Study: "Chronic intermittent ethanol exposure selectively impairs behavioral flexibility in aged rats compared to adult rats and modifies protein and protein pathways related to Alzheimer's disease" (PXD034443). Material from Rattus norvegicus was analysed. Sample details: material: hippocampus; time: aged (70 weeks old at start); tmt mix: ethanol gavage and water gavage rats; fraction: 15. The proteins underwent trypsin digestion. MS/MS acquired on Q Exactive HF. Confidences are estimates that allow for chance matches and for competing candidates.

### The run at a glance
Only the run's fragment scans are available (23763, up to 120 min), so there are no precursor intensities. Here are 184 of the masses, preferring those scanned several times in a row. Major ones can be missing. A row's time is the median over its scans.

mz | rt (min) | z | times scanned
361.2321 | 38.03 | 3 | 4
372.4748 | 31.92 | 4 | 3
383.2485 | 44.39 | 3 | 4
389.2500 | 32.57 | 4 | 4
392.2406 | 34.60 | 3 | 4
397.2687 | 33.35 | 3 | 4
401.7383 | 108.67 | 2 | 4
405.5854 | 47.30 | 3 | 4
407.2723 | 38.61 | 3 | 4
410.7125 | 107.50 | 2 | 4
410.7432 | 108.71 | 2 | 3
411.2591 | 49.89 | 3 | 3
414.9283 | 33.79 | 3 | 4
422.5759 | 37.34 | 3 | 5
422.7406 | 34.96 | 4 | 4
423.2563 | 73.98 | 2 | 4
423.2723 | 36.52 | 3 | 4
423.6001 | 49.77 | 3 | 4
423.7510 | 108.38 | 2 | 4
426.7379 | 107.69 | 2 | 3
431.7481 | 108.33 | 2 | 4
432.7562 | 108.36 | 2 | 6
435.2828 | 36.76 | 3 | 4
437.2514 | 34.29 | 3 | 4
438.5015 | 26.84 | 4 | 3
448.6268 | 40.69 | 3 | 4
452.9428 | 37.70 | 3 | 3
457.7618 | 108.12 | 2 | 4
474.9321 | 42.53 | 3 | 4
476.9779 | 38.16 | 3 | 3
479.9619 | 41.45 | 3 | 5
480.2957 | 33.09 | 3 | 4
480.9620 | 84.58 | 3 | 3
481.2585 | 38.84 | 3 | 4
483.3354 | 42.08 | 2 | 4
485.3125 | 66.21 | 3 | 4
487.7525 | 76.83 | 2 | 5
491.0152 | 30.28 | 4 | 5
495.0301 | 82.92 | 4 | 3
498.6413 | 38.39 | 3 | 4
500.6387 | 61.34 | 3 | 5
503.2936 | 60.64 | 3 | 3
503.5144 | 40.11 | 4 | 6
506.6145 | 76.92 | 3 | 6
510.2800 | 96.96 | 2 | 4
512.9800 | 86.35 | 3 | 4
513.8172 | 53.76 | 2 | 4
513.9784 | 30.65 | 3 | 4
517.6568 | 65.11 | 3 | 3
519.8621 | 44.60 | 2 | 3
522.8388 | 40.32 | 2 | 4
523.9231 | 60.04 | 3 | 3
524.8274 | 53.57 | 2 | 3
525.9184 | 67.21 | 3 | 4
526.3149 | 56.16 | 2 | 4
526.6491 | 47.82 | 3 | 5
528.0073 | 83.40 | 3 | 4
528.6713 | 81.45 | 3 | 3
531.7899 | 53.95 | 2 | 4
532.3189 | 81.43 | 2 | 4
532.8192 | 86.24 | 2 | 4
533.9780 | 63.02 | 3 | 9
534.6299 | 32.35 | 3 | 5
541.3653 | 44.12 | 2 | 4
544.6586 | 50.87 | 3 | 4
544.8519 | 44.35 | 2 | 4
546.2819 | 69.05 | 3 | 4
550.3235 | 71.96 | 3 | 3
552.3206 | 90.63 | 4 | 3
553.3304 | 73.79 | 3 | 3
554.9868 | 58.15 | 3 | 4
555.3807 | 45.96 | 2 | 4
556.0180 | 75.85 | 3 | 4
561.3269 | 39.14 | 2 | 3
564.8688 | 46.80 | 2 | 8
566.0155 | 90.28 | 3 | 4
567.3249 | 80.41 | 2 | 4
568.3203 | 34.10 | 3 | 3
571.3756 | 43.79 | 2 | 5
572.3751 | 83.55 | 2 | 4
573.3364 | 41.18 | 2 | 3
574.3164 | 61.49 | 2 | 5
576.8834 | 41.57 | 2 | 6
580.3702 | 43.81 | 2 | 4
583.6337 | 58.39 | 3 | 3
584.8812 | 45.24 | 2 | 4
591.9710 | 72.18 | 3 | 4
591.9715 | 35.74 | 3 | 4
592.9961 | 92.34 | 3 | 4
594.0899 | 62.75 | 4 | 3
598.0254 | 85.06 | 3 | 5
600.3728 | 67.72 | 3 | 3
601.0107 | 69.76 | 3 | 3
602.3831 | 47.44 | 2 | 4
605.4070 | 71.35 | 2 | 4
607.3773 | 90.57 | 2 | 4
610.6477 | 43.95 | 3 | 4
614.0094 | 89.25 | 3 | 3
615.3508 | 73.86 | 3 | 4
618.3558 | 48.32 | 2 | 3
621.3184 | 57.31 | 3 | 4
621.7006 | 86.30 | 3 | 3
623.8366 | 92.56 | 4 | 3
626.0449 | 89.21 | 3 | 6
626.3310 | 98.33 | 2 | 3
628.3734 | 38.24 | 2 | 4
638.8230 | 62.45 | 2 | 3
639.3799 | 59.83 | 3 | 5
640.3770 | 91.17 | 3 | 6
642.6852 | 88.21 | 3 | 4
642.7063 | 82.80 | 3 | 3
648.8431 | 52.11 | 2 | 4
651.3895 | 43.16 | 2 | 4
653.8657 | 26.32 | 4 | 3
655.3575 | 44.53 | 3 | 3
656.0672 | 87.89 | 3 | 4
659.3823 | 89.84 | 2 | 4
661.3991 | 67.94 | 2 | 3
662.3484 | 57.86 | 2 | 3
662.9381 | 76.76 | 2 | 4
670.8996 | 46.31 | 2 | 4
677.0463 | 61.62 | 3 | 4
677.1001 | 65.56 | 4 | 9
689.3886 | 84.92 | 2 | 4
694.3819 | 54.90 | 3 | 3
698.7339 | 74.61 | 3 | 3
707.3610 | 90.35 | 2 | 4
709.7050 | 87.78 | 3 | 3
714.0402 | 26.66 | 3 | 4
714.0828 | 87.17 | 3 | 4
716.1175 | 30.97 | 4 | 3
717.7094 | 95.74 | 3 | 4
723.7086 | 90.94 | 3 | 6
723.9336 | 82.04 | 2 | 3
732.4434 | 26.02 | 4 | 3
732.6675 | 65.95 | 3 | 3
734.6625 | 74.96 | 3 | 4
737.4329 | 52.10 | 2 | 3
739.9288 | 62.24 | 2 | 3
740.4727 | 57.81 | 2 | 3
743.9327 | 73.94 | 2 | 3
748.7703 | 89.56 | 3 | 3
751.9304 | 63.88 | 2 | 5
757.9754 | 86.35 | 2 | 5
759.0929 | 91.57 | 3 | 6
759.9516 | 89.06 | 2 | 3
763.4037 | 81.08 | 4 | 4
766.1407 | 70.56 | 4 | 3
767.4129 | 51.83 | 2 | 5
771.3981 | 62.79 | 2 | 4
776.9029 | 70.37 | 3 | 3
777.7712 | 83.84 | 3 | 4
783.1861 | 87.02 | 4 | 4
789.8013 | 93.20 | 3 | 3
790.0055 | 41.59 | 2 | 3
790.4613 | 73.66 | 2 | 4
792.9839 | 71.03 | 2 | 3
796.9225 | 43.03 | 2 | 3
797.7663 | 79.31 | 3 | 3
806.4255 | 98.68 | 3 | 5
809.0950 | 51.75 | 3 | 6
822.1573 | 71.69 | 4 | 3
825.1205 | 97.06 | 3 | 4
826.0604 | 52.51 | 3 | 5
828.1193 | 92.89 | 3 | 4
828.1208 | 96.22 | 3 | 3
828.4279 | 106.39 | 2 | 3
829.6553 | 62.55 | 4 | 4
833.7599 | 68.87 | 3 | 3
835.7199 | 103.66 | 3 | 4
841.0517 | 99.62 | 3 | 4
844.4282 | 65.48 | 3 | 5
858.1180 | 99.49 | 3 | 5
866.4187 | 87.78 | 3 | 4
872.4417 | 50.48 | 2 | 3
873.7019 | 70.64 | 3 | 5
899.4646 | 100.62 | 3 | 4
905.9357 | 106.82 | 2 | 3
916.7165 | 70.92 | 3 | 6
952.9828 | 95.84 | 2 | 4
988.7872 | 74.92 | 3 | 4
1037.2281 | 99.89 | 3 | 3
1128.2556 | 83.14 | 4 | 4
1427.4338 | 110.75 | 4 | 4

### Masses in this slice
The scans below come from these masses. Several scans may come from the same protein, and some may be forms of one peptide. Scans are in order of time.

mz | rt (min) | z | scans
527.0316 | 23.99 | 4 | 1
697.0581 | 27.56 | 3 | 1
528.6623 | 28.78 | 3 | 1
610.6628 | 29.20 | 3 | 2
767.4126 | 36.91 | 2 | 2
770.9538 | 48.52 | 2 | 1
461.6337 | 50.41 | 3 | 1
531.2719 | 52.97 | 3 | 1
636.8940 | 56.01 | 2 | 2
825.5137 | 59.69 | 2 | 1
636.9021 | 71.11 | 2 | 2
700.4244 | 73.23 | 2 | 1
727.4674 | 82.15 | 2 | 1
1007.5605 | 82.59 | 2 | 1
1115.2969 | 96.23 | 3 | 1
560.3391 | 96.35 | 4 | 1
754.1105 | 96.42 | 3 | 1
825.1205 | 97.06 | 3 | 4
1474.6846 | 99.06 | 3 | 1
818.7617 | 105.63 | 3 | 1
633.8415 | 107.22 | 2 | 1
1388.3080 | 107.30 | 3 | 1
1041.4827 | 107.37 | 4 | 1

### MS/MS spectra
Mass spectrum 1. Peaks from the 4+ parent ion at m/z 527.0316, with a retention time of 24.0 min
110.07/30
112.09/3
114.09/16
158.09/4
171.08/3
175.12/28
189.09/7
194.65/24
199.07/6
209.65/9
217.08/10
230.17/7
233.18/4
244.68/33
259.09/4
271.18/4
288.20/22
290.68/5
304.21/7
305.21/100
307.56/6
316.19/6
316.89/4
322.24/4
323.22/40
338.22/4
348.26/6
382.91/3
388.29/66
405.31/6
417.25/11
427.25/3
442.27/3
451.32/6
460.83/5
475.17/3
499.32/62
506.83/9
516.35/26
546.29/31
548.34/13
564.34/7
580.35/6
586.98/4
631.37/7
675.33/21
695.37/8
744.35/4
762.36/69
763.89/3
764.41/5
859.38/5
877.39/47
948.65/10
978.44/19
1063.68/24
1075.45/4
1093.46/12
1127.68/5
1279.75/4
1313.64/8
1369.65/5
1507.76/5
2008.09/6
Peak assignments: y1 = 175.12, y2 = 288.20, y3 = 417.25, y4 = 546.29, y5 = 675.33, y6 = 762.36, y7 = 877.39, y8 = 978.44, y9 = 1093.46, b2 = 580.35, b2++ = 290.68, b3++ = 506.83, b3+++ = 338.22, b4 = 1127.68, b4++ = 564.34, y1-NH3 = 158.09, y2-NH3 = 271.18, y6-H2O = 744.35, y7-H2O = 859.38, y9-H2O = 1075.45, y10-H2O = 1507.76, b2-CH4SO = 516.35, b3-CH4SO = 948.65, b4-CH4SO = 1063.68, b6-CH4SO = 1279.75, a1 = 405.31, internal-SEEE = 475.17, internal-M(ox)K(tmtpro)D = 695.37, internal-K(tmtpro)DTD = 764.41, immonium R-NH3 = 112.09, whole tag = 305.21
Suggested sequence: (tmtpro)-KM(ox)K(tmtpro)DTDSEEEIR
Match probability: 0.65
Close rivals: K(tmtpro)M(ox)K(tmtpro)DTDSEEEIR (0.35)
Positional isomers that this scan does not fully resolve.
Protein: Calmodulin-1 (Calm1, P0DP29) (or a close relative)

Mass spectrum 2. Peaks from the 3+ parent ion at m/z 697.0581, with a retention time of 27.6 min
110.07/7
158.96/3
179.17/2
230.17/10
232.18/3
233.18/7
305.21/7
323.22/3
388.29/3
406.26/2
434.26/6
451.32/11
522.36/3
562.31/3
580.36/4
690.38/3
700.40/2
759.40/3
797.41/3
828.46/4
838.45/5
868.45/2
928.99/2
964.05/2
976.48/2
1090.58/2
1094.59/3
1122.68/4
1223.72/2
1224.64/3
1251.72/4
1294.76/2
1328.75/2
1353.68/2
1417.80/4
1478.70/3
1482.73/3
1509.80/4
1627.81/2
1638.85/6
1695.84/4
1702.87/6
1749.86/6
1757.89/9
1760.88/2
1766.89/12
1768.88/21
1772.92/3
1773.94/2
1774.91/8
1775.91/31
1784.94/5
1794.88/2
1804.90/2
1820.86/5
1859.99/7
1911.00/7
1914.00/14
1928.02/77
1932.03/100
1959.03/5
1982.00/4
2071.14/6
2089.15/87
Peak assignments: y1 = 451.32, y2 = 580.36, y4 = 838.45, y6++ = 700.40, y8++ = 828.46, b1 = 434.26, b2 = 562.31, b3 = 690.38, b4 = 1122.68, b5 = 1251.72, b7 = 1509.80, b8 = 1638.85, a1 = 406.26, a5 = 1223.72, p = 2089.15, whole tag = 305.21
Suggested sequence: (tmtpro)-EQQK(tmtpro)EEEEK(tmtpro)
Match probability: 0.90
Protein: Motile sperm domain-containing protein 1 (Mospd1, Q5RJS6)

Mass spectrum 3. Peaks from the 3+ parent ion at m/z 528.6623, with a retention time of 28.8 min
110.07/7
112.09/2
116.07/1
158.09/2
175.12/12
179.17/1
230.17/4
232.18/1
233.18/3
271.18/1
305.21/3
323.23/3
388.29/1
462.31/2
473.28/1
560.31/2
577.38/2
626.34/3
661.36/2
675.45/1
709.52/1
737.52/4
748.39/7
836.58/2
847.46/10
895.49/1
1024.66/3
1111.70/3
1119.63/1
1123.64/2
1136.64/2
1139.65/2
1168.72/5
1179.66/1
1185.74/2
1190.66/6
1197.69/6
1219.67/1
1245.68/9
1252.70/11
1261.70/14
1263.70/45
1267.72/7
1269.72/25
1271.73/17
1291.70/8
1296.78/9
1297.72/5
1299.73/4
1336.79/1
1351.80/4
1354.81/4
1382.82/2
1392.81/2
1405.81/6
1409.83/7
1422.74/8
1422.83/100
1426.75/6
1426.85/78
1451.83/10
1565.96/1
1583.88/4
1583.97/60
Peak assignments: y1 = 175.12, y4 = 473.28, y5 = 560.31, y6 = 661.36, y7 = 748.39, y8 = 847.46, b1 = 737.52, b2 = 836.58, b3++ = 462.31, b4 = 1024.66, b5 = 1111.70, b6 = 1168.72, b7 = 1296.78, y1-NH3 = 158.09, y2-NH3 = 271.18, a1 = 709.52, p = 1583.97, immonium R-NH3 = 112.09, whole tag = 305.21
Suggested sequence: (tmtpro)-K(tmtpro)VSTSGQIR
Match probability: 0.90
Protein: Diacylglycerol kinase (Dgkh, D3ZSZ6)

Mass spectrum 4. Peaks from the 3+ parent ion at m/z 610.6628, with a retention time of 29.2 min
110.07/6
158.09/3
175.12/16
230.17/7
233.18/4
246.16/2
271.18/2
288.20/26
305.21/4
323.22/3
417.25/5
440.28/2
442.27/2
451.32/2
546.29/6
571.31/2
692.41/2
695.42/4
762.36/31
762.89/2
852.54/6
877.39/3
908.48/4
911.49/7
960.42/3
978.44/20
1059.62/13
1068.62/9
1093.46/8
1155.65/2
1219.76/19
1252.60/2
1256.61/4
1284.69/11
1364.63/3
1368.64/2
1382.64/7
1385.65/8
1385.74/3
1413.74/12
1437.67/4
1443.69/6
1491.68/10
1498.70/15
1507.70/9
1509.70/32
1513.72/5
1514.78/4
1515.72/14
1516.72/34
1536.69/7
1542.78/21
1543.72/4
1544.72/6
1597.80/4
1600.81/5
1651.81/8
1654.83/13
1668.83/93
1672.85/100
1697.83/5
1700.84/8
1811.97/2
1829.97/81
Peak assignments: y1 = 175.12, y2 = 288.20, y3 = 417.25, y4 = 546.29, y6 = 762.36, y7 = 877.39, y8 = 978.44, y9 = 1093.46, b2 = 852.54, b4 = 1068.62, b5 = 1155.65, b6 = 1284.69, b7 = 1413.74, b8 = 1542.78, y1-NH3 = 158.09, y2-NH3 = 271.18, y8-H2O = 960.42, b8-H2O++ = 762.89, a7 = 1385.74, a8 = 1514.78, p = 1829.97, whole tag = 305.21
Suggested sequence: (tmtpro)-K(tmtpro)DTDSEEEIR
Match probability: 0.99
Protein: Calmodulin-1 (Calm1, P0DP29) (or a close relative)

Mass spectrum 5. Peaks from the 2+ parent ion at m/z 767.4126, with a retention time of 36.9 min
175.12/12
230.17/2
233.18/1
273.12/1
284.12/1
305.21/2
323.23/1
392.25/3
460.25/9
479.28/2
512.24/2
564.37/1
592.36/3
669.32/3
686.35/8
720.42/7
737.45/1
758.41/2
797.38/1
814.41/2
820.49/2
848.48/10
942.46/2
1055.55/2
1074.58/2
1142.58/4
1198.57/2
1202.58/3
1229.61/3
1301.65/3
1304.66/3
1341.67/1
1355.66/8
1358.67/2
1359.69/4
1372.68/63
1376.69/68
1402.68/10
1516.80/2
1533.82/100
Peak assignments: y1 = 175.12, y4 = 460.25, y6 = 686.35, y7 = 814.41, y8 = 942.46, y9 = 1055.55, y10 = 1142.58, b1 = 392.25, b2 = 479.28, b3 = 592.36, b4 = 720.42, b5 = 848.48, b7 = 1074.58, y2-NH3 = 273.12, y6-NH3 = 669.32, y7-NH3 = 797.38, a3 = 564.37, a5 = 820.49, p-H2O++ = 758.41, p = 1533.82, internal-PEG = 284.12, internal-PEGID = 512.24, whole tag = 305.21
Suggested sequence: (tmtpro)-SSLQQPEGIDR
Match probability: 0.99
Protein: Phosphodiesterase (Pde1a, A0A8I5Y792)

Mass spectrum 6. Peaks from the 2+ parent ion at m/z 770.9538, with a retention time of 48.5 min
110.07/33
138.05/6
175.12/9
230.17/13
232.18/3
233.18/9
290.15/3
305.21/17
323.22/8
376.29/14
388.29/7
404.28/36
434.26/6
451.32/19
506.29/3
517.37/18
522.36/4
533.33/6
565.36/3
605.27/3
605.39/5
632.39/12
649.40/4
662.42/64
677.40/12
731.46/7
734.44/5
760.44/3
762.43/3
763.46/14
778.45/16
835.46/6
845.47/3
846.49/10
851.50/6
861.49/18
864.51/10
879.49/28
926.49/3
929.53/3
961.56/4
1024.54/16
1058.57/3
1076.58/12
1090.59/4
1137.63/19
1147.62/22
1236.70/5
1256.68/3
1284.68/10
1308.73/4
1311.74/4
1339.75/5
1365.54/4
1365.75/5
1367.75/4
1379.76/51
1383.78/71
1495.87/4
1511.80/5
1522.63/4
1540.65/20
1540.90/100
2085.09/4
Peak assignments: y1 = 451.32, y2 = 565.36, y3 = 662.42, y4 = 763.46, y5 = 864.51, y6 = 1024.54, y7 = 1137.63, b1 = 404.28, b2 = 517.37, b3 = 677.40, b4 = 778.45, b5 = 879.49, b7 = 1090.59, b4-H2O = 760.44, b5-H2O = 861.49, a1 = 376.29, a3 = 649.40, a5 = 851.50, p-NH3++ = 762.43, p = 1540.90, whole tag = 305.21
Suggested sequence: (tmtpro)-VLC(cam)TTPNK(tmtpro)
Match probability: 0.99
Protein: Motile sperm domain-containing protein 1 (Mospd1, Q5RJS6)

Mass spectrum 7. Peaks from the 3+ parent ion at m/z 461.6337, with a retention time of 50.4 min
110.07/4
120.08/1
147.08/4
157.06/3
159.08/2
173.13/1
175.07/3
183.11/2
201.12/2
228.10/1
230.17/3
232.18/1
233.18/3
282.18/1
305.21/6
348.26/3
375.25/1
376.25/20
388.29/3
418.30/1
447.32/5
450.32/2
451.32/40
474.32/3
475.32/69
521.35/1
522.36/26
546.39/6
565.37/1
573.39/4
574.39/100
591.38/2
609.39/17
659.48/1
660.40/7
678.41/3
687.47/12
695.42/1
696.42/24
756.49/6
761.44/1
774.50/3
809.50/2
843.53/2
Peak assignments: y1 = 451.32, y2 = 522.36, y3 = 609.39, y4 = 696.42, y5 = 809.50, b1 = 376.25, b2 = 475.32, b3 = 574.39, b4 = 687.47, b5 = 774.50, y3-H2O = 591.38, y4-H2O = 678.41, b5-H2O = 756.49, b6-H2O = 843.53, a1 = 348.26, a2 = 447.32, a3 = 546.39, a4 = 659.48, internal-SS-CO = 147.08, internal-SS-H2O = 157.06, internal-SA = 159.08, internal-IS-CO = 173.13, internal-SS = 175.07, internal-IS-H2O = 183.11, internal-IS = 201.12, whole tag = 305.21
Suggested sequence: (tmtpro)-AVVISSAK(tmtpro)
Match probability: 0.99
Protein: Diacylglycerol kinase (Dgkh, D3ZSZ6)

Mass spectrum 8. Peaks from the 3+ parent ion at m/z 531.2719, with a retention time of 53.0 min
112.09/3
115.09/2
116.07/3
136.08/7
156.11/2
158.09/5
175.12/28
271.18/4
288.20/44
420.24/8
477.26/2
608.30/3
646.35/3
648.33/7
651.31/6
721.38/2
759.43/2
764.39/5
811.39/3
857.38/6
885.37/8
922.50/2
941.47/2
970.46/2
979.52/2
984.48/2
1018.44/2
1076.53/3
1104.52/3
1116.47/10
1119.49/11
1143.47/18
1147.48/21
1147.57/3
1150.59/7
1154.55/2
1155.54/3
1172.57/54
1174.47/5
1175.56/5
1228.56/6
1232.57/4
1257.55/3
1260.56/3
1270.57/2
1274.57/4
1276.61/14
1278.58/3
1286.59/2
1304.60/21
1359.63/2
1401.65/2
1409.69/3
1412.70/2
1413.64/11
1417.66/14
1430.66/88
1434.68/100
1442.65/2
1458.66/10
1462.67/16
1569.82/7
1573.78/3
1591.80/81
Peak assignments: no assignments
Suggested sequence: no confident match

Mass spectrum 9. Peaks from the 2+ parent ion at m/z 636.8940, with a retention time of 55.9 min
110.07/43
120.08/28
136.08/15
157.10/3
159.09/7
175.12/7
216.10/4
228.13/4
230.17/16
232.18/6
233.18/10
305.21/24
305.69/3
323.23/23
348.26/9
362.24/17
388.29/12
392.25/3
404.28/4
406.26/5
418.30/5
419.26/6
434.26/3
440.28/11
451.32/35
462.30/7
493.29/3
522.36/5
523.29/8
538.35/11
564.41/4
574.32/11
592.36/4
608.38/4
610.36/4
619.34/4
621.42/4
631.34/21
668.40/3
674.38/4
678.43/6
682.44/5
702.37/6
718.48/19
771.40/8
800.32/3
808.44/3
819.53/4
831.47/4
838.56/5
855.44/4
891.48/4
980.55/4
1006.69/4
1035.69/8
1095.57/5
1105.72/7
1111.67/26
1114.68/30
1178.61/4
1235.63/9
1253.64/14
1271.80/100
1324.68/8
Peak assignments: no assignments
Suggested sequence: unidentified

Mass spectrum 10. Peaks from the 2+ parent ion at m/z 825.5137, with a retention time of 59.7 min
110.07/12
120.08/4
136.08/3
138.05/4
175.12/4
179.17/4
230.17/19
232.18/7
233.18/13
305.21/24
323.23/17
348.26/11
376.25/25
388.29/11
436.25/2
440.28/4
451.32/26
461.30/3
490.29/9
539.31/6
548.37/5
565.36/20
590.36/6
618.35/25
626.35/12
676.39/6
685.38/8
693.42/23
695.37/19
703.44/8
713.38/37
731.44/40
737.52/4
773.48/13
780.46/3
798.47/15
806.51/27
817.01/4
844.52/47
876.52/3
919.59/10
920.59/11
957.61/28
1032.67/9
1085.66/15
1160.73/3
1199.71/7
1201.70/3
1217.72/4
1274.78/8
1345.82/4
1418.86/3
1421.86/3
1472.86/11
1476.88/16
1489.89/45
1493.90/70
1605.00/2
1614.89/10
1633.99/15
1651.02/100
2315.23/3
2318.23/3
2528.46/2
Peak assignments: y1 = 451.32, y2 = 565.36, y3 = 693.42, y4 = 806.51, y5 = 919.59, y6 = 1032.67, y7 = 1160.73, y8 = 1274.78, b1 = 376.25, b2 = 490.29, b3 = 618.35, b4 = 731.44, b5 = 844.52, b6 = 957.61, b7 = 1085.66, b8 = 1199.71, y3-NH3 = 676.39, a1 = 348.26, a3 = 590.36, a4 = 703.44, whole tag = 305.21, y5 isotope = 920.59
Suggested sequence: (tmtpro)-ANQLLLQNK(tmtpro)
Match probability: 0.99
Protein: BRCA1-associated protein (Brap, A6J1D1)

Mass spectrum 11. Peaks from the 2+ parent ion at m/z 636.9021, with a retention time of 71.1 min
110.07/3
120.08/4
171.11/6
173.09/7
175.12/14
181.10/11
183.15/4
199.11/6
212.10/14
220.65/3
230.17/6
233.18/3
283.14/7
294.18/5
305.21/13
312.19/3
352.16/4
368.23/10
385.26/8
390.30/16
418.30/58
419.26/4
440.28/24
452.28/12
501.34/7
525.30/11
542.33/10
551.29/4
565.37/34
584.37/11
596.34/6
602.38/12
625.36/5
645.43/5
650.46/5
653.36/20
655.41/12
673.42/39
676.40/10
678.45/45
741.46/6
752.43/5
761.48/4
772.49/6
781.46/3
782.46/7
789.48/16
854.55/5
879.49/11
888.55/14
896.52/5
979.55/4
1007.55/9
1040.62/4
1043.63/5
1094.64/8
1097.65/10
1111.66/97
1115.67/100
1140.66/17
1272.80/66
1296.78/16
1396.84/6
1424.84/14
Peak assignments: y1 = 175.12, y3 = 385.26, y7 = 741.46, y8 = 854.55, b1 = 419.26, b4 = 676.40, b5 = 789.48, b6 = 888.55, y3-NH3 = 368.23, a5 = 761.48, p = 1272.80, whole tag = 305.21
Suggested sequence: (tmtpro)-NLSGLVPIR
Match probability: 0.90
Protein: Inositol polyphosphate-4-phosphatase type I A (Inpp4a, D3ZBL5)

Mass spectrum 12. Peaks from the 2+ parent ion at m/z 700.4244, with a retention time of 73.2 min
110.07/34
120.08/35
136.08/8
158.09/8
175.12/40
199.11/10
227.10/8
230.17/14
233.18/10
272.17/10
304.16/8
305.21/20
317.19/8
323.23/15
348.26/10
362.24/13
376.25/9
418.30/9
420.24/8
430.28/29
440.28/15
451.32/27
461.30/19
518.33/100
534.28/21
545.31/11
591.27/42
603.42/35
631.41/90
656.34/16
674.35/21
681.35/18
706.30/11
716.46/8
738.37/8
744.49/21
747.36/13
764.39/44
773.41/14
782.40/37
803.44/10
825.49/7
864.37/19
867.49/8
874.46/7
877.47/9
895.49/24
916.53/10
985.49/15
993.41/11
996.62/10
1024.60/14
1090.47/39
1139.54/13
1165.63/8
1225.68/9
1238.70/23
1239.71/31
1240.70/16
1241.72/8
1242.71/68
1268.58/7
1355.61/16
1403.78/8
Peak assignments: y1 = 175.12, y9 = 1024.60, b1 = 376.25, b5 = 803.44, b6 = 916.53, y1-NH3 = 158.09, a1 = 348.26, whole tag = 305.21
Suggested sequence: (tmtpro)-AGPC(cam)ILPIVR
Match probability: 0.90
Protein: Activated CDC42 kinase 1 (Tnk2, Q5U2X5)

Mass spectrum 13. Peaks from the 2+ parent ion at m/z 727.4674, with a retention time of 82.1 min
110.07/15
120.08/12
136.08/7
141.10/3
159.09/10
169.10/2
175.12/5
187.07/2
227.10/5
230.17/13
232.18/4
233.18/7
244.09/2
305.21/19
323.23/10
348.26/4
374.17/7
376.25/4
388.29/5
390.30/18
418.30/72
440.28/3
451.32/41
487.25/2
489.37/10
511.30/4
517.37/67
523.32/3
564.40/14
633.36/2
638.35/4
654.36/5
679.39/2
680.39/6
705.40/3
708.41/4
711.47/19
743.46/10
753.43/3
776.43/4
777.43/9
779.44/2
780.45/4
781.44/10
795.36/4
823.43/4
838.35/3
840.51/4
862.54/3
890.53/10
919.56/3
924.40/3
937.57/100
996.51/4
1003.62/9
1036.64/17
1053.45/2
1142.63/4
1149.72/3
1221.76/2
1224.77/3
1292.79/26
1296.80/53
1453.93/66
Peak assignments: y1 = 451.32, y2 = 564.40, y3 = 711.47, y4 = 840.51, y5 = 937.57, y6 = 1036.64, b1 = 418.30, b2 = 517.37, b4 = 743.46, b5 = 890.53, b6 = 1003.62, y5-H2O = 919.56, a1 = 390.30, a2 = 489.37, a5 = 862.54, p = 1453.93, internal-PE = 227.10, internal-PEF = 374.17, internal-PEFI = 487.25, immonium F = 120.08, whole tag = 305.21
Suggested sequence: (tmtpro)-LVPEFIK(tmtpro)
Match probability: 0.99
Protein: Raftlin lipid raft linker 1 (Rftn1, A0ABK0M184)

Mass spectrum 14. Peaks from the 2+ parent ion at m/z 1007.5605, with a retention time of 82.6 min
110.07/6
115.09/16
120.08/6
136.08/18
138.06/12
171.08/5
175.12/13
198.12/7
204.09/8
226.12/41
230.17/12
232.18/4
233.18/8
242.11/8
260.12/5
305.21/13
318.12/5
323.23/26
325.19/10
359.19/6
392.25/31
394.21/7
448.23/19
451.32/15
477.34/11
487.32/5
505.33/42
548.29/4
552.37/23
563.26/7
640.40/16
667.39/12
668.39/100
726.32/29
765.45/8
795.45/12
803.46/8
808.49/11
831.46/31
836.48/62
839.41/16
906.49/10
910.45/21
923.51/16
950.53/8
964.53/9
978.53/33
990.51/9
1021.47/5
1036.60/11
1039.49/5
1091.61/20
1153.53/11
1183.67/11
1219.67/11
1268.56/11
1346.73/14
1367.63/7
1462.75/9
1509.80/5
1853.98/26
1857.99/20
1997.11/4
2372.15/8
Peak assignments: y1 = 451.32, y2 = 552.37, y3 = 667.39, y4 = 795.45, y5 = 923.51, y6 = 1036.60, y7 = 1183.67, y8 = 1346.73, y9 = 1509.80, b1 = 392.25, b2 = 505.33, b3 = 668.39, b4 = 831.46, b5 = 978.53, b6 = 1091.61, b7 = 1219.67, b9 = 1462.75, y5-NH3 = 906.49, b2-H2O = 487.32, a2 = 477.34, a3 = 640.40, a4 = 803.46, a5 = 950.53, immonium F = 120.08, immonium Y = 136.08, whole tag = 305.21
Suggested sequence: (tmtpro)-SLYYFIQQDTK(tmtpro)
Match probability: 0.99
Protein: Annexin A2 (Anxa2, Q07936)

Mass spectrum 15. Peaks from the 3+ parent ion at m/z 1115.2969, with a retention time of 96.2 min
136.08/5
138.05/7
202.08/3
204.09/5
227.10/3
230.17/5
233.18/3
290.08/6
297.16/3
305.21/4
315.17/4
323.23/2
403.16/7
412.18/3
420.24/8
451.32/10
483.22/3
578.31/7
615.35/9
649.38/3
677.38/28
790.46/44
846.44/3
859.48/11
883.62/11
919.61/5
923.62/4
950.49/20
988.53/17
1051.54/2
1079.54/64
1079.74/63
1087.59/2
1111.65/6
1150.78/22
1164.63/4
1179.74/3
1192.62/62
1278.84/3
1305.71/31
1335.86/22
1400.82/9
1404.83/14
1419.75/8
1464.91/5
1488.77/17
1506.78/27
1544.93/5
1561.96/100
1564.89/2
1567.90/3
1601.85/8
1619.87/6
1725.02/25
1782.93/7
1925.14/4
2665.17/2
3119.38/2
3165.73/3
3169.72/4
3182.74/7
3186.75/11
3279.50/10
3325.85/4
Peak assignments: y1 = 451.32, y2 = 883.62, y4 = 1079.74, y5 = 1150.78, y6 = 1278.84, y7 = 1335.86, y8 = 1464.91, y9 = 1561.96, y10 = 1725.02, y12 = 1925.14, b1 = 420.24, b3 = 578.31, b4 = 677.38, b5 = 790.46, b6 = 950.49, b7 = 1079.54, b8 = 1192.62, b9 = 1305.71, b10 = 1419.75, b11 = 1506.78, b12 = 1619.87, b13 = 1782.93, y9-NH3 = 1544.93, b11-H2O = 1488.77, b12-H2O = 1601.85, a4 = 649.38, a7 = 1051.54, a8 = 1164.63, internal-NS = 202.08, internal-PE = 227.10, internal-C(cam)E = 290.08, internal-QAP = 297.16, internal-INS = 315.17, internal-LC(cam)E = 403.16, internal-PEGQ = 412.18, internal-PEGQA = 483.22, immonium Y = 136.08, whole tag = 305.21
Suggested sequence: (tmtpro)-DGTVLC(cam)ELINSLYPEGQAPVK(tmtpro)K(tmtpro)
Match probability: 0.99
Protein: Transgelin-2 (Tagln2, Q5XFX0)

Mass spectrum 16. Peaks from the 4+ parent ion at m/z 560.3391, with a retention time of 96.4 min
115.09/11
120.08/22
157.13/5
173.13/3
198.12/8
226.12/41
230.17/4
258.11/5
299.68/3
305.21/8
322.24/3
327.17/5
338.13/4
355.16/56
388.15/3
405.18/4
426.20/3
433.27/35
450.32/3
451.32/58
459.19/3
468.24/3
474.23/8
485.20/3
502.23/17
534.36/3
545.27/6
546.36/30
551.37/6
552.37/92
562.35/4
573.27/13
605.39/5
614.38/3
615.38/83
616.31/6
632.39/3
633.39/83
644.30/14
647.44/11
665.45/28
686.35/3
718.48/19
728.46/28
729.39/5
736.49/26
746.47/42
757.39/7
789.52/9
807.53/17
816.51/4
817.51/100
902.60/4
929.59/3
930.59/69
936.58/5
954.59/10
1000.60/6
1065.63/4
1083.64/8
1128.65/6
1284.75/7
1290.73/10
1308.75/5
Peak assignments: y1 = 451.32, y2 = 552.37, y3 = 665.45, y4 = 736.49, y5 = 807.53, y6 = 954.59, y7 = 1083.64, y9 = 1308.75, b1 = 433.27, b2 = 546.36, b3 = 633.39, b4 = 746.47, b5 = 817.51, b6 = 930.59, b9 = 1284.75, y2-H2O = 534.36, y3-H2O = 647.44, y4-H2O = 718.48, y5-H2O = 789.52, y6-H2O = 936.58, y7-H2O = 1065.63, y9-H2O = 1290.73, b3-H2O = 615.38, b4-H2O = 728.46, a3 = 605.39, a6 = 902.60, internal-PQ-CO = 198.12, internal-PQ = 226.12, internal-QE = 258.11, internal-PQE = 355.16, internal-QEF = 405.18, internal-LPQE = 468.24, internal-PQEF = 502.23, internal-PQEFA = 573.27, internal-PQEFAA = 644.30, immonium F = 120.08, whole tag = 305.21
Suggested sequence: (tmtpro)-QLSIALPQEFAALTK(tmtpro)
Match probability: 0.99
Protein: Liprin-alpha-3 (Ppfia3, Q91Z79)

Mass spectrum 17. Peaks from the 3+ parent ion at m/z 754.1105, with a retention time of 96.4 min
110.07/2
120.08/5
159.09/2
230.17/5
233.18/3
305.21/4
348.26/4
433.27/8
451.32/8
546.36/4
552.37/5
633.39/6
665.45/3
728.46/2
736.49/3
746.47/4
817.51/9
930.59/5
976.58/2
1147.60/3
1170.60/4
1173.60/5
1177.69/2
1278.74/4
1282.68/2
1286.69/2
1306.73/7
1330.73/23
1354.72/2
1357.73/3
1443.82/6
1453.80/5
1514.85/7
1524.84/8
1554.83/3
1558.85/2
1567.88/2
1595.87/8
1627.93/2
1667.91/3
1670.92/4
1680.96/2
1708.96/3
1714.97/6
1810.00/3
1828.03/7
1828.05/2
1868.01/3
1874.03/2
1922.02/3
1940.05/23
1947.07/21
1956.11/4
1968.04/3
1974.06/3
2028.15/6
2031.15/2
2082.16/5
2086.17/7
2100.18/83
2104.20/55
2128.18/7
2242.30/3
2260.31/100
Relative to scan 16, this peptide measures about 21.98 Da heavier. The peaks in common include that scan's b3, b4, b5, b6, y1, y2, y3 and y4. Moved by the same mass: that scan's b9 to 1306.73, y9 to 1330.73.
Peak assignments: y1 = 451.32, y2 = 552.37, y3 = 665.45, y4 = 736.49, y9 = 1330.73, y10 = 1443.82, y11 = 1514.85, y12 = 1627.93, y13 = 1714.97, y14 = 1828.05, b1 = 433.27, b2 = 546.36, b3 = 633.39, b4 = 746.47, b5 = 817.51, b6 = 930.59, b9 = 1306.73, b10 = 1453.80, b11 = 1524.84, b12 = 1595.87, b13 = 1708.96, b14 = 1810.00, b4-H2O = 728.46, a9 = 1278.74, a12 = 1567.88, a13 = 1680.96, p = 2260.31, immonium F = 120.08, whole tag = 305.21
Suggested sequence: (tmtpro)-QLSIALPQEFAALTK(tmtpro) and a sodium ion in place of a proton (+21.982 Da), position not fixed by the fragments
Match probability: 0.90
Protein: Liprin-alpha-3 (Ppfia3, Q91Z79)

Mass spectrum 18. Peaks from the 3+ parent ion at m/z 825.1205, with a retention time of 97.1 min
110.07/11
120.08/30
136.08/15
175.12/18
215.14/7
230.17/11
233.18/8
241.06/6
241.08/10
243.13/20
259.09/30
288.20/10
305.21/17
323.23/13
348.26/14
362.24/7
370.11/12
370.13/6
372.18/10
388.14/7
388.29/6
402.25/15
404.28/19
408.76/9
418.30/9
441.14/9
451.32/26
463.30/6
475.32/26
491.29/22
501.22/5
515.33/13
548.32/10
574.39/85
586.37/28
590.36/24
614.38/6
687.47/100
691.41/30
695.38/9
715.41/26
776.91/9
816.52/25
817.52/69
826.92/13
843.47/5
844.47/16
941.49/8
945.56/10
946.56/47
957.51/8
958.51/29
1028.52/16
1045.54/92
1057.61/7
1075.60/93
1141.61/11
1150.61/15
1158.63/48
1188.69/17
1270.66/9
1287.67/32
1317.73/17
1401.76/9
Peak assignments: y1 = 175.12, y2 = 288.20, y3 = 402.25, y4 = 515.33, y5 = 586.37, y6 = 715.41, y7 = 843.47, y8 = 957.51, b1 = 404.28, b2 = 475.32, b3 = 574.39, b4 = 687.47, b5 = 816.52, b6 = 945.56, y16-H2O++ = 941.49, internal-EEE-H2O = 370.13, internal-LEE = 372.18, internal-EEE = 388.14, internal-LEEE = 501.22, whole tag = 305.21
Suggested sequence: (tmtpro)-VAVLEEELELSNQEALNLR
Match probability: 0.99
Protein: Liprin-alpha-3 (Ppfia3, Q91Z79)

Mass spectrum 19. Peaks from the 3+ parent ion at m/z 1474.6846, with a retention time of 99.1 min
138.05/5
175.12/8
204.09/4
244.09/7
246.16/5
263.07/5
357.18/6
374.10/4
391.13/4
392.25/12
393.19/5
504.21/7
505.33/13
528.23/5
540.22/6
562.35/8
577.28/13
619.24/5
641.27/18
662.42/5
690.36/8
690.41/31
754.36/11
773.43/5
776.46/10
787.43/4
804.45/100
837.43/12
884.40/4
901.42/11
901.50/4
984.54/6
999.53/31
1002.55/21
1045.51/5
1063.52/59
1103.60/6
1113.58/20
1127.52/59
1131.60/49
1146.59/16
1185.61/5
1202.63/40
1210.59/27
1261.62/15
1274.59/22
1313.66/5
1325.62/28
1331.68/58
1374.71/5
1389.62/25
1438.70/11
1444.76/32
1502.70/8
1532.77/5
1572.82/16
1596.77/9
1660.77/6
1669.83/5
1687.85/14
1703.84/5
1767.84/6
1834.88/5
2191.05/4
Peak assignments: y1 = 175.12, y2 = 246.16, y4 = 540.22, y5 = 641.27, y6 = 754.36, y7 = 901.42, y9 = 1127.52, y10 = 1274.59, y11 = 1389.62, y12 = 1502.70, y14 = 1660.77, b1 = 392.25, b2 = 505.33, b3 = 562.35, b4 = 690.41, b5 = 804.45, b6 = 901.50, b7 = 1002.55, b8 = 1131.60, b9 = 1202.63, b10 = 1331.68, b11 = 1444.76, b12 = 1572.82, b13 = 1687.85, b14 = 1834.88, b17 = 2191.05, y7-NH3 = 884.40, b5-NH3 = 787.43, b7-H2O = 984.54, b8-H2O = 1113.58, b9-NH3 = 1185.61, b10-H2O = 1313.66, b13-H2O = 1669.83, a4 = 662.42, a5 = 776.46, a8 = 1103.60, internal-QD = 244.09, internal-DM(ox) = 263.07, internal-LQD = 357.18, internal-QDM(ox) = 391.13, internal-LQDM(ox) = 504.21, internal-PTEAE = 528.23
Suggested sequence: (tmtpro)-SLGQNPTEAELQDM(ox)INEVDADGNGTIDFPEFLTMM(diox)AR
Match probability: 0.55
Close rivals: (tmtpro)-SLGQNPTEAELQDM(ox)INEVDADGNGTIDFPEFLTM(diox)MAR (0.35)
Positional isomers that this scan does not fully resolve.
Protein: Calmodulin-1 (Calm1, P0DP29)

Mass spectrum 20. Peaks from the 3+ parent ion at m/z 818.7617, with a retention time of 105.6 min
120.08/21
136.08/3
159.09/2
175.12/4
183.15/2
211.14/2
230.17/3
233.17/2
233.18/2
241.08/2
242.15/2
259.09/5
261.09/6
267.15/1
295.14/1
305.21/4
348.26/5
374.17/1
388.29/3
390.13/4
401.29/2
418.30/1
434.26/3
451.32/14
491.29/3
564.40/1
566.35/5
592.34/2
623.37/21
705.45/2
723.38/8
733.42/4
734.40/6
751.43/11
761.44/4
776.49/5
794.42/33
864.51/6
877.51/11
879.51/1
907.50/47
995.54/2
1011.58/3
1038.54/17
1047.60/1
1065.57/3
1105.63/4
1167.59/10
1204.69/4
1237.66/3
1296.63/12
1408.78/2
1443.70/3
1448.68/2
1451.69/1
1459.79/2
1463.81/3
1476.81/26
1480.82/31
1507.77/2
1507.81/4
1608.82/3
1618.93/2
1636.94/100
Peak assignments: y1 = 451.32, y2 = 566.35, y3 = 623.37, y4 = 751.43, y5 = 864.51, y6 = 1011.58, b1 = 491.29, b2 = 592.34, b3 = 723.38, b4 = 794.42, b5 = 907.50, b6 = 1038.54, b7 = 1167.59, b8 = 1296.63, b9 = 1443.70, y4-H2O = 733.42, y4-NH3 = 734.40, a5 = 879.51, internal-EE-H2O = 241.08, internal-LQ = 242.15, internal-EE = 259.09, internal-ME = 261.09, internal-FF-CO = 267.15, internal-FF = 295.14, internal-LME = 374.17, internal-MEE = 390.13, immonium F = 120.08, immonium W = 159.09, whole tag = 305.21
Suggested sequence: (tmtpro)-WTMALMEEFFLQGDK(tmtpro)
Match probability: 0.99
Protein: Phosphodiesterase (Pde1a, A0A8I5Y792)

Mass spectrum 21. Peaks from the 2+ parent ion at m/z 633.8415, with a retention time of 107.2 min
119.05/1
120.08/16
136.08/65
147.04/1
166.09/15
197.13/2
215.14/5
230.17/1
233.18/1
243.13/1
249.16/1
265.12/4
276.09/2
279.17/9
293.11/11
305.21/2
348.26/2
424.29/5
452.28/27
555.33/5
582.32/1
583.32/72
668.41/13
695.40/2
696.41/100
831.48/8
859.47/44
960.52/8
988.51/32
Peak assignments: y1 = 166.09, y2 = 279.17, b1 = 452.28, b2 = 583.32, b3 = 696.41, b4 = 859.47, b5 = 988.51, a1 = 424.29, a2 = 555.33, a3 = 668.41, a4 = 831.48, a5 = 960.52, internal-EL-CO = 215.14, internal-EL = 243.13, internal-YE-CO = 265.12, internal-YE = 293.11, immonium F = 120.08, immonium Y = 136.08, whole tag = 305.21
Suggested sequence: (tmtpro)-FMIYELF
Match probability: 0.99
Protein: Phosphodiesterase (Pde1a, A0A8I5Y792)

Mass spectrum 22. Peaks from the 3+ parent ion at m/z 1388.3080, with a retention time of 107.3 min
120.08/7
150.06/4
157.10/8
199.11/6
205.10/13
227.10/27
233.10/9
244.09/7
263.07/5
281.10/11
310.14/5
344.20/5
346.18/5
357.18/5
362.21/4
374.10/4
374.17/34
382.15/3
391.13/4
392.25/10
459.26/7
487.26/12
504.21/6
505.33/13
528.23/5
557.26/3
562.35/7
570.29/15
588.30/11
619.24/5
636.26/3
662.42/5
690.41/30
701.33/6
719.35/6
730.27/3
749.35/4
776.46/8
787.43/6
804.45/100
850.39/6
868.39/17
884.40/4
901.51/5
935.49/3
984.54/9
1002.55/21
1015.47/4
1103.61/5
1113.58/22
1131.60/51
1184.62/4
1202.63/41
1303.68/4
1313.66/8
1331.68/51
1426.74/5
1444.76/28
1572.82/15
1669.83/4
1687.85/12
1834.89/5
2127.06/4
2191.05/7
Peak assignments: y1 = 150.06, y2 = 281.10, y3 = 382.15, y7 = 868.39, y8 = 1015.47, b1 = 392.25, b2 = 505.33, b3 = 562.35, b4 = 690.41, b5 = 804.45, b6 = 901.51, b7 = 1002.55, b8 = 1131.60, b9 = 1202.63, b10 = 1331.68, b11 = 1444.76, b12 = 1572.82, b13 = 1687.85, b14 = 1834.89, b17 = 2191.05, y7-H2O = 850.39, b5-NH3 = 787.43, b7-H2O = 984.54, b8-H2O = 1113.58, b9-H2O = 1184.62, b10-H2O = 1313.66, b11-H2O = 1426.74, b13-H2O = 1669.83, b17-CH4SO = 2127.06, a4 = 662.42, a5 = 776.46, a8 = 1103.61, a10 = 1303.68, internal-PT = 199.11, internal-TM-CO = 205.10, internal-PE = 227.10, internal-TM = 233.10, internal-QD = 244.09, internal-DM(ox) = 263.07, internal-FLT-H2O = 344.20, internal-LQD = 357.18, internal-FLT = 362.21, internal-FPE = 374.17, internal-QDM(ox) = 391.13, internal-PEFL = 487.26, internal-LQDM(ox) = 504.21, internal-PTEAE = 528.23, internal-PEFLT = 588.30, internal-PEFLTM = 719.35, immonium F = 120.08
Suggested sequence: (tmtpro)-SLGQNPTEAELQDM(ox)INEVDADGNGTIDFPEFLTMM
Match probability: 0.99
Protein: Calmodulin-1 (Calm1, P0DP29)

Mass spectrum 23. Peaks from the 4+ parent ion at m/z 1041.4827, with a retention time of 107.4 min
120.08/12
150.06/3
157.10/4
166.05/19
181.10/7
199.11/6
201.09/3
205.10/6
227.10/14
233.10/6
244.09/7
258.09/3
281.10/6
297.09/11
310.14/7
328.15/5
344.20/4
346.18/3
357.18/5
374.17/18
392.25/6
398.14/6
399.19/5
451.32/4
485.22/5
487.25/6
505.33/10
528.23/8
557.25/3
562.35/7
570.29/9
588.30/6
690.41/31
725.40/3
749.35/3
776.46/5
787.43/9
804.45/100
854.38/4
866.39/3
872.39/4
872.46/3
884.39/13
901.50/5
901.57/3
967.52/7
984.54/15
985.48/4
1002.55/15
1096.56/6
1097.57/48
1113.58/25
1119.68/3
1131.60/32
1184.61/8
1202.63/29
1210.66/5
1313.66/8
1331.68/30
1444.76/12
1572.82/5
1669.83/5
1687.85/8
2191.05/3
The same neutral mass as scan 22, in a different charge state and at about the same time. A modification may sit on another residue here, which would move the fragments between the two sites. Shared peaks include scan 22's b6, b7, b8, b9, b10, b11, b12 and b13.
Peak assignments: y1 = 166.05, y2 = 297.09, y3 = 398.14, y7 = 884.39, b1 = 392.25, b2 = 505.33, b3 = 562.35, b4 = 690.41, b5 = 804.45, b6 = 901.50, b7 = 1002.55, b8 = 1131.60, b9 = 1202.63, b10 = 1331.68, b11 = 1444.76, b12 = 1572.82, b13 = 1687.85, y2-CH4SO = 233.10, y7-H2O = 866.39, b5-NH3 = 787.43, b7-H2O = 984.54, b8-H2O = 1113.58, b9-H2O = 1184.61, b10-H2O = 1313.66, b13-H2O = 1669.83, a5 = 776.46, internal-PT-H2O = 181.10, internal-PT = 199.11, internal-EA = 201.09, internal-PE = 227.10, internal-QD = 244.09, internal-PTE-H2O = 310.14, internal-PTE = 328.15, internal-LQD = 357.18, internal-FPE = 374.17, internal-PTEA = 399.19, internal-PEFL = 487.25, internal-PTEAE = 528.23, internal-PEFLT = 588.30, immonium F = 120.08
Suggested sequence: (tmtpro)-SLGQNPTEAELQDMINEVDADGNGTIDFPEFLTMM(ox)
Match probability: 0.75
Close rivals: (tmtpro)-SLGQNPTEAELQDMINEVDADGNGTIDFPEFLTM(ox)M (0.20)
Positional isomers that this scan does not fully resolve.
Protein: Calmodulin-1 (Calm1, P0DP29)

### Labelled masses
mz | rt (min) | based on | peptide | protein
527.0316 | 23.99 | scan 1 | (tmtpro)-KM(ox)K(tmtpro)DTDSEEEIR (site uncertain) | Calm1 (or a close relative)
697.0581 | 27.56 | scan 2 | (tmtpro)-EQQK(tmtpro)EEEEK(tmtpro) | Mospd1
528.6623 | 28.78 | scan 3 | (tmtpro)-K(tmtpro)VSTSGQIR | Dgkh
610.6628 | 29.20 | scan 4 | (tmtpro)-K(tmtpro)DTDSEEEIR | Calm1 (or a close relative)
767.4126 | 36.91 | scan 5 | (tmtpro)-SSLQQPEGIDR | Pde1a
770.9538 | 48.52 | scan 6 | (tmtpro)-VLC(cam)TTPNK(tmtpro) | Mospd1
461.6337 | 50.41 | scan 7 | (tmtpro)-AVVISSAK(tmtpro) | Dgkh
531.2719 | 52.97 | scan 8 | not assigned | -
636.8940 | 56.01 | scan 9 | not assigned | -
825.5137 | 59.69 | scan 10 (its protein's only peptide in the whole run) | (tmtpro)-ANQLLLQNK(tmtpro) | Brap (rests on one peptide)
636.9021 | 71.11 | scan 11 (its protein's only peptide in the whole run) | (tmtpro)-NLSGLVPIR | Inpp4a (rests on one peptide)
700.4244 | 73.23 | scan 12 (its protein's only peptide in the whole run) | (tmtpro)-AGPC(cam)ILPIVR | Tnk2 (rests on one peptide)
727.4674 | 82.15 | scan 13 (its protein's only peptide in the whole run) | (tmtpro)-LVPEFIK(tmtpro) | Rftn1 (rests on one peptide)
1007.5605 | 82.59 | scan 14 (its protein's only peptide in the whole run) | (tmtpro)-SLYYFIQQDTK(tmtpro) | Anxa2 (rests on one peptide)
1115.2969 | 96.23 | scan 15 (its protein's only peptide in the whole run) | (tmtpro)-DGTVLC(cam)ELINSLYPEGQAPVK(tmtpro)K(tmtpro) | Tagln2 (rests on one peptide)
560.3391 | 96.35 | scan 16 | (tmtpro)-QLSIALPQEFAALTK(tmtpro) | Ppfia3
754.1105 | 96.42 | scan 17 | (tmtpro)-QLSIALPQEFAALTK(tmtpro) with a sodium ion in place of a proton (+21.982 Da) (unlocalised) | Ppfia3
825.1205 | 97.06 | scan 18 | (tmtpro)-VAVLEEELELSNQEALNLR | Ppfia3
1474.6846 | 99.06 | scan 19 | (tmtpro)-SLGQNPTEAELQDM(ox)INEVDADGNGTIDFPEFLTMM(diox)AR (site uncertain) | Calm1
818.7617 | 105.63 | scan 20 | (tmtpro)-WTMALMEEFFLQGDK(tmtpro) | Pde1a
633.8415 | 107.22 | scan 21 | (tmtpro)-FMIYELF | Pde1a
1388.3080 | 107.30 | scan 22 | (tmtpro)-SLGQNPTEAELQDM(ox)INEVDADGNGTIDFPEFLTMM | Calm1
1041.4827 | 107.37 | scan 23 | (tmtpro)-SLGQNPTEAELQDMINEVDADGNGTIDFPEFLTMM(ox) (site uncertain) | Calm1

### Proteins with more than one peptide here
- Scans 1, 4, 19, 22 and 23: 4 peptides of Calmodulin-1 (Calm1, P0DP29). These scans cover residues 39-87 of its 149 residues. 2 of the peptides could also come from a close relative.
- Scans 2 and 6: 2 peptides of Motile sperm domain-containing protein 1 (Mospd1, Q5RJS6). These scans cover residues 52-59 and 123-131 of its 213 residues.
- Scans 3 and 7: 2 peptides of Diacylglycerol kinase (Dgkh, D3ZSZ6). These scans cover residues 245-253 and 697-704 of its 1404 residues.
- Scans 5, 20 and 21: 3 peptides of Phosphodiesterase (Pde1a, A0A8I5Y792). These scans cover residues 201-207, 367-377 and 403-417 of its 565 residues.
- Scans 16, 17 and 18: 2 peptides of Liprin-alpha-3 (Ppfia3, Q91Z79). These scans cover residues 73-87 and 181-199 of its 1192 residues.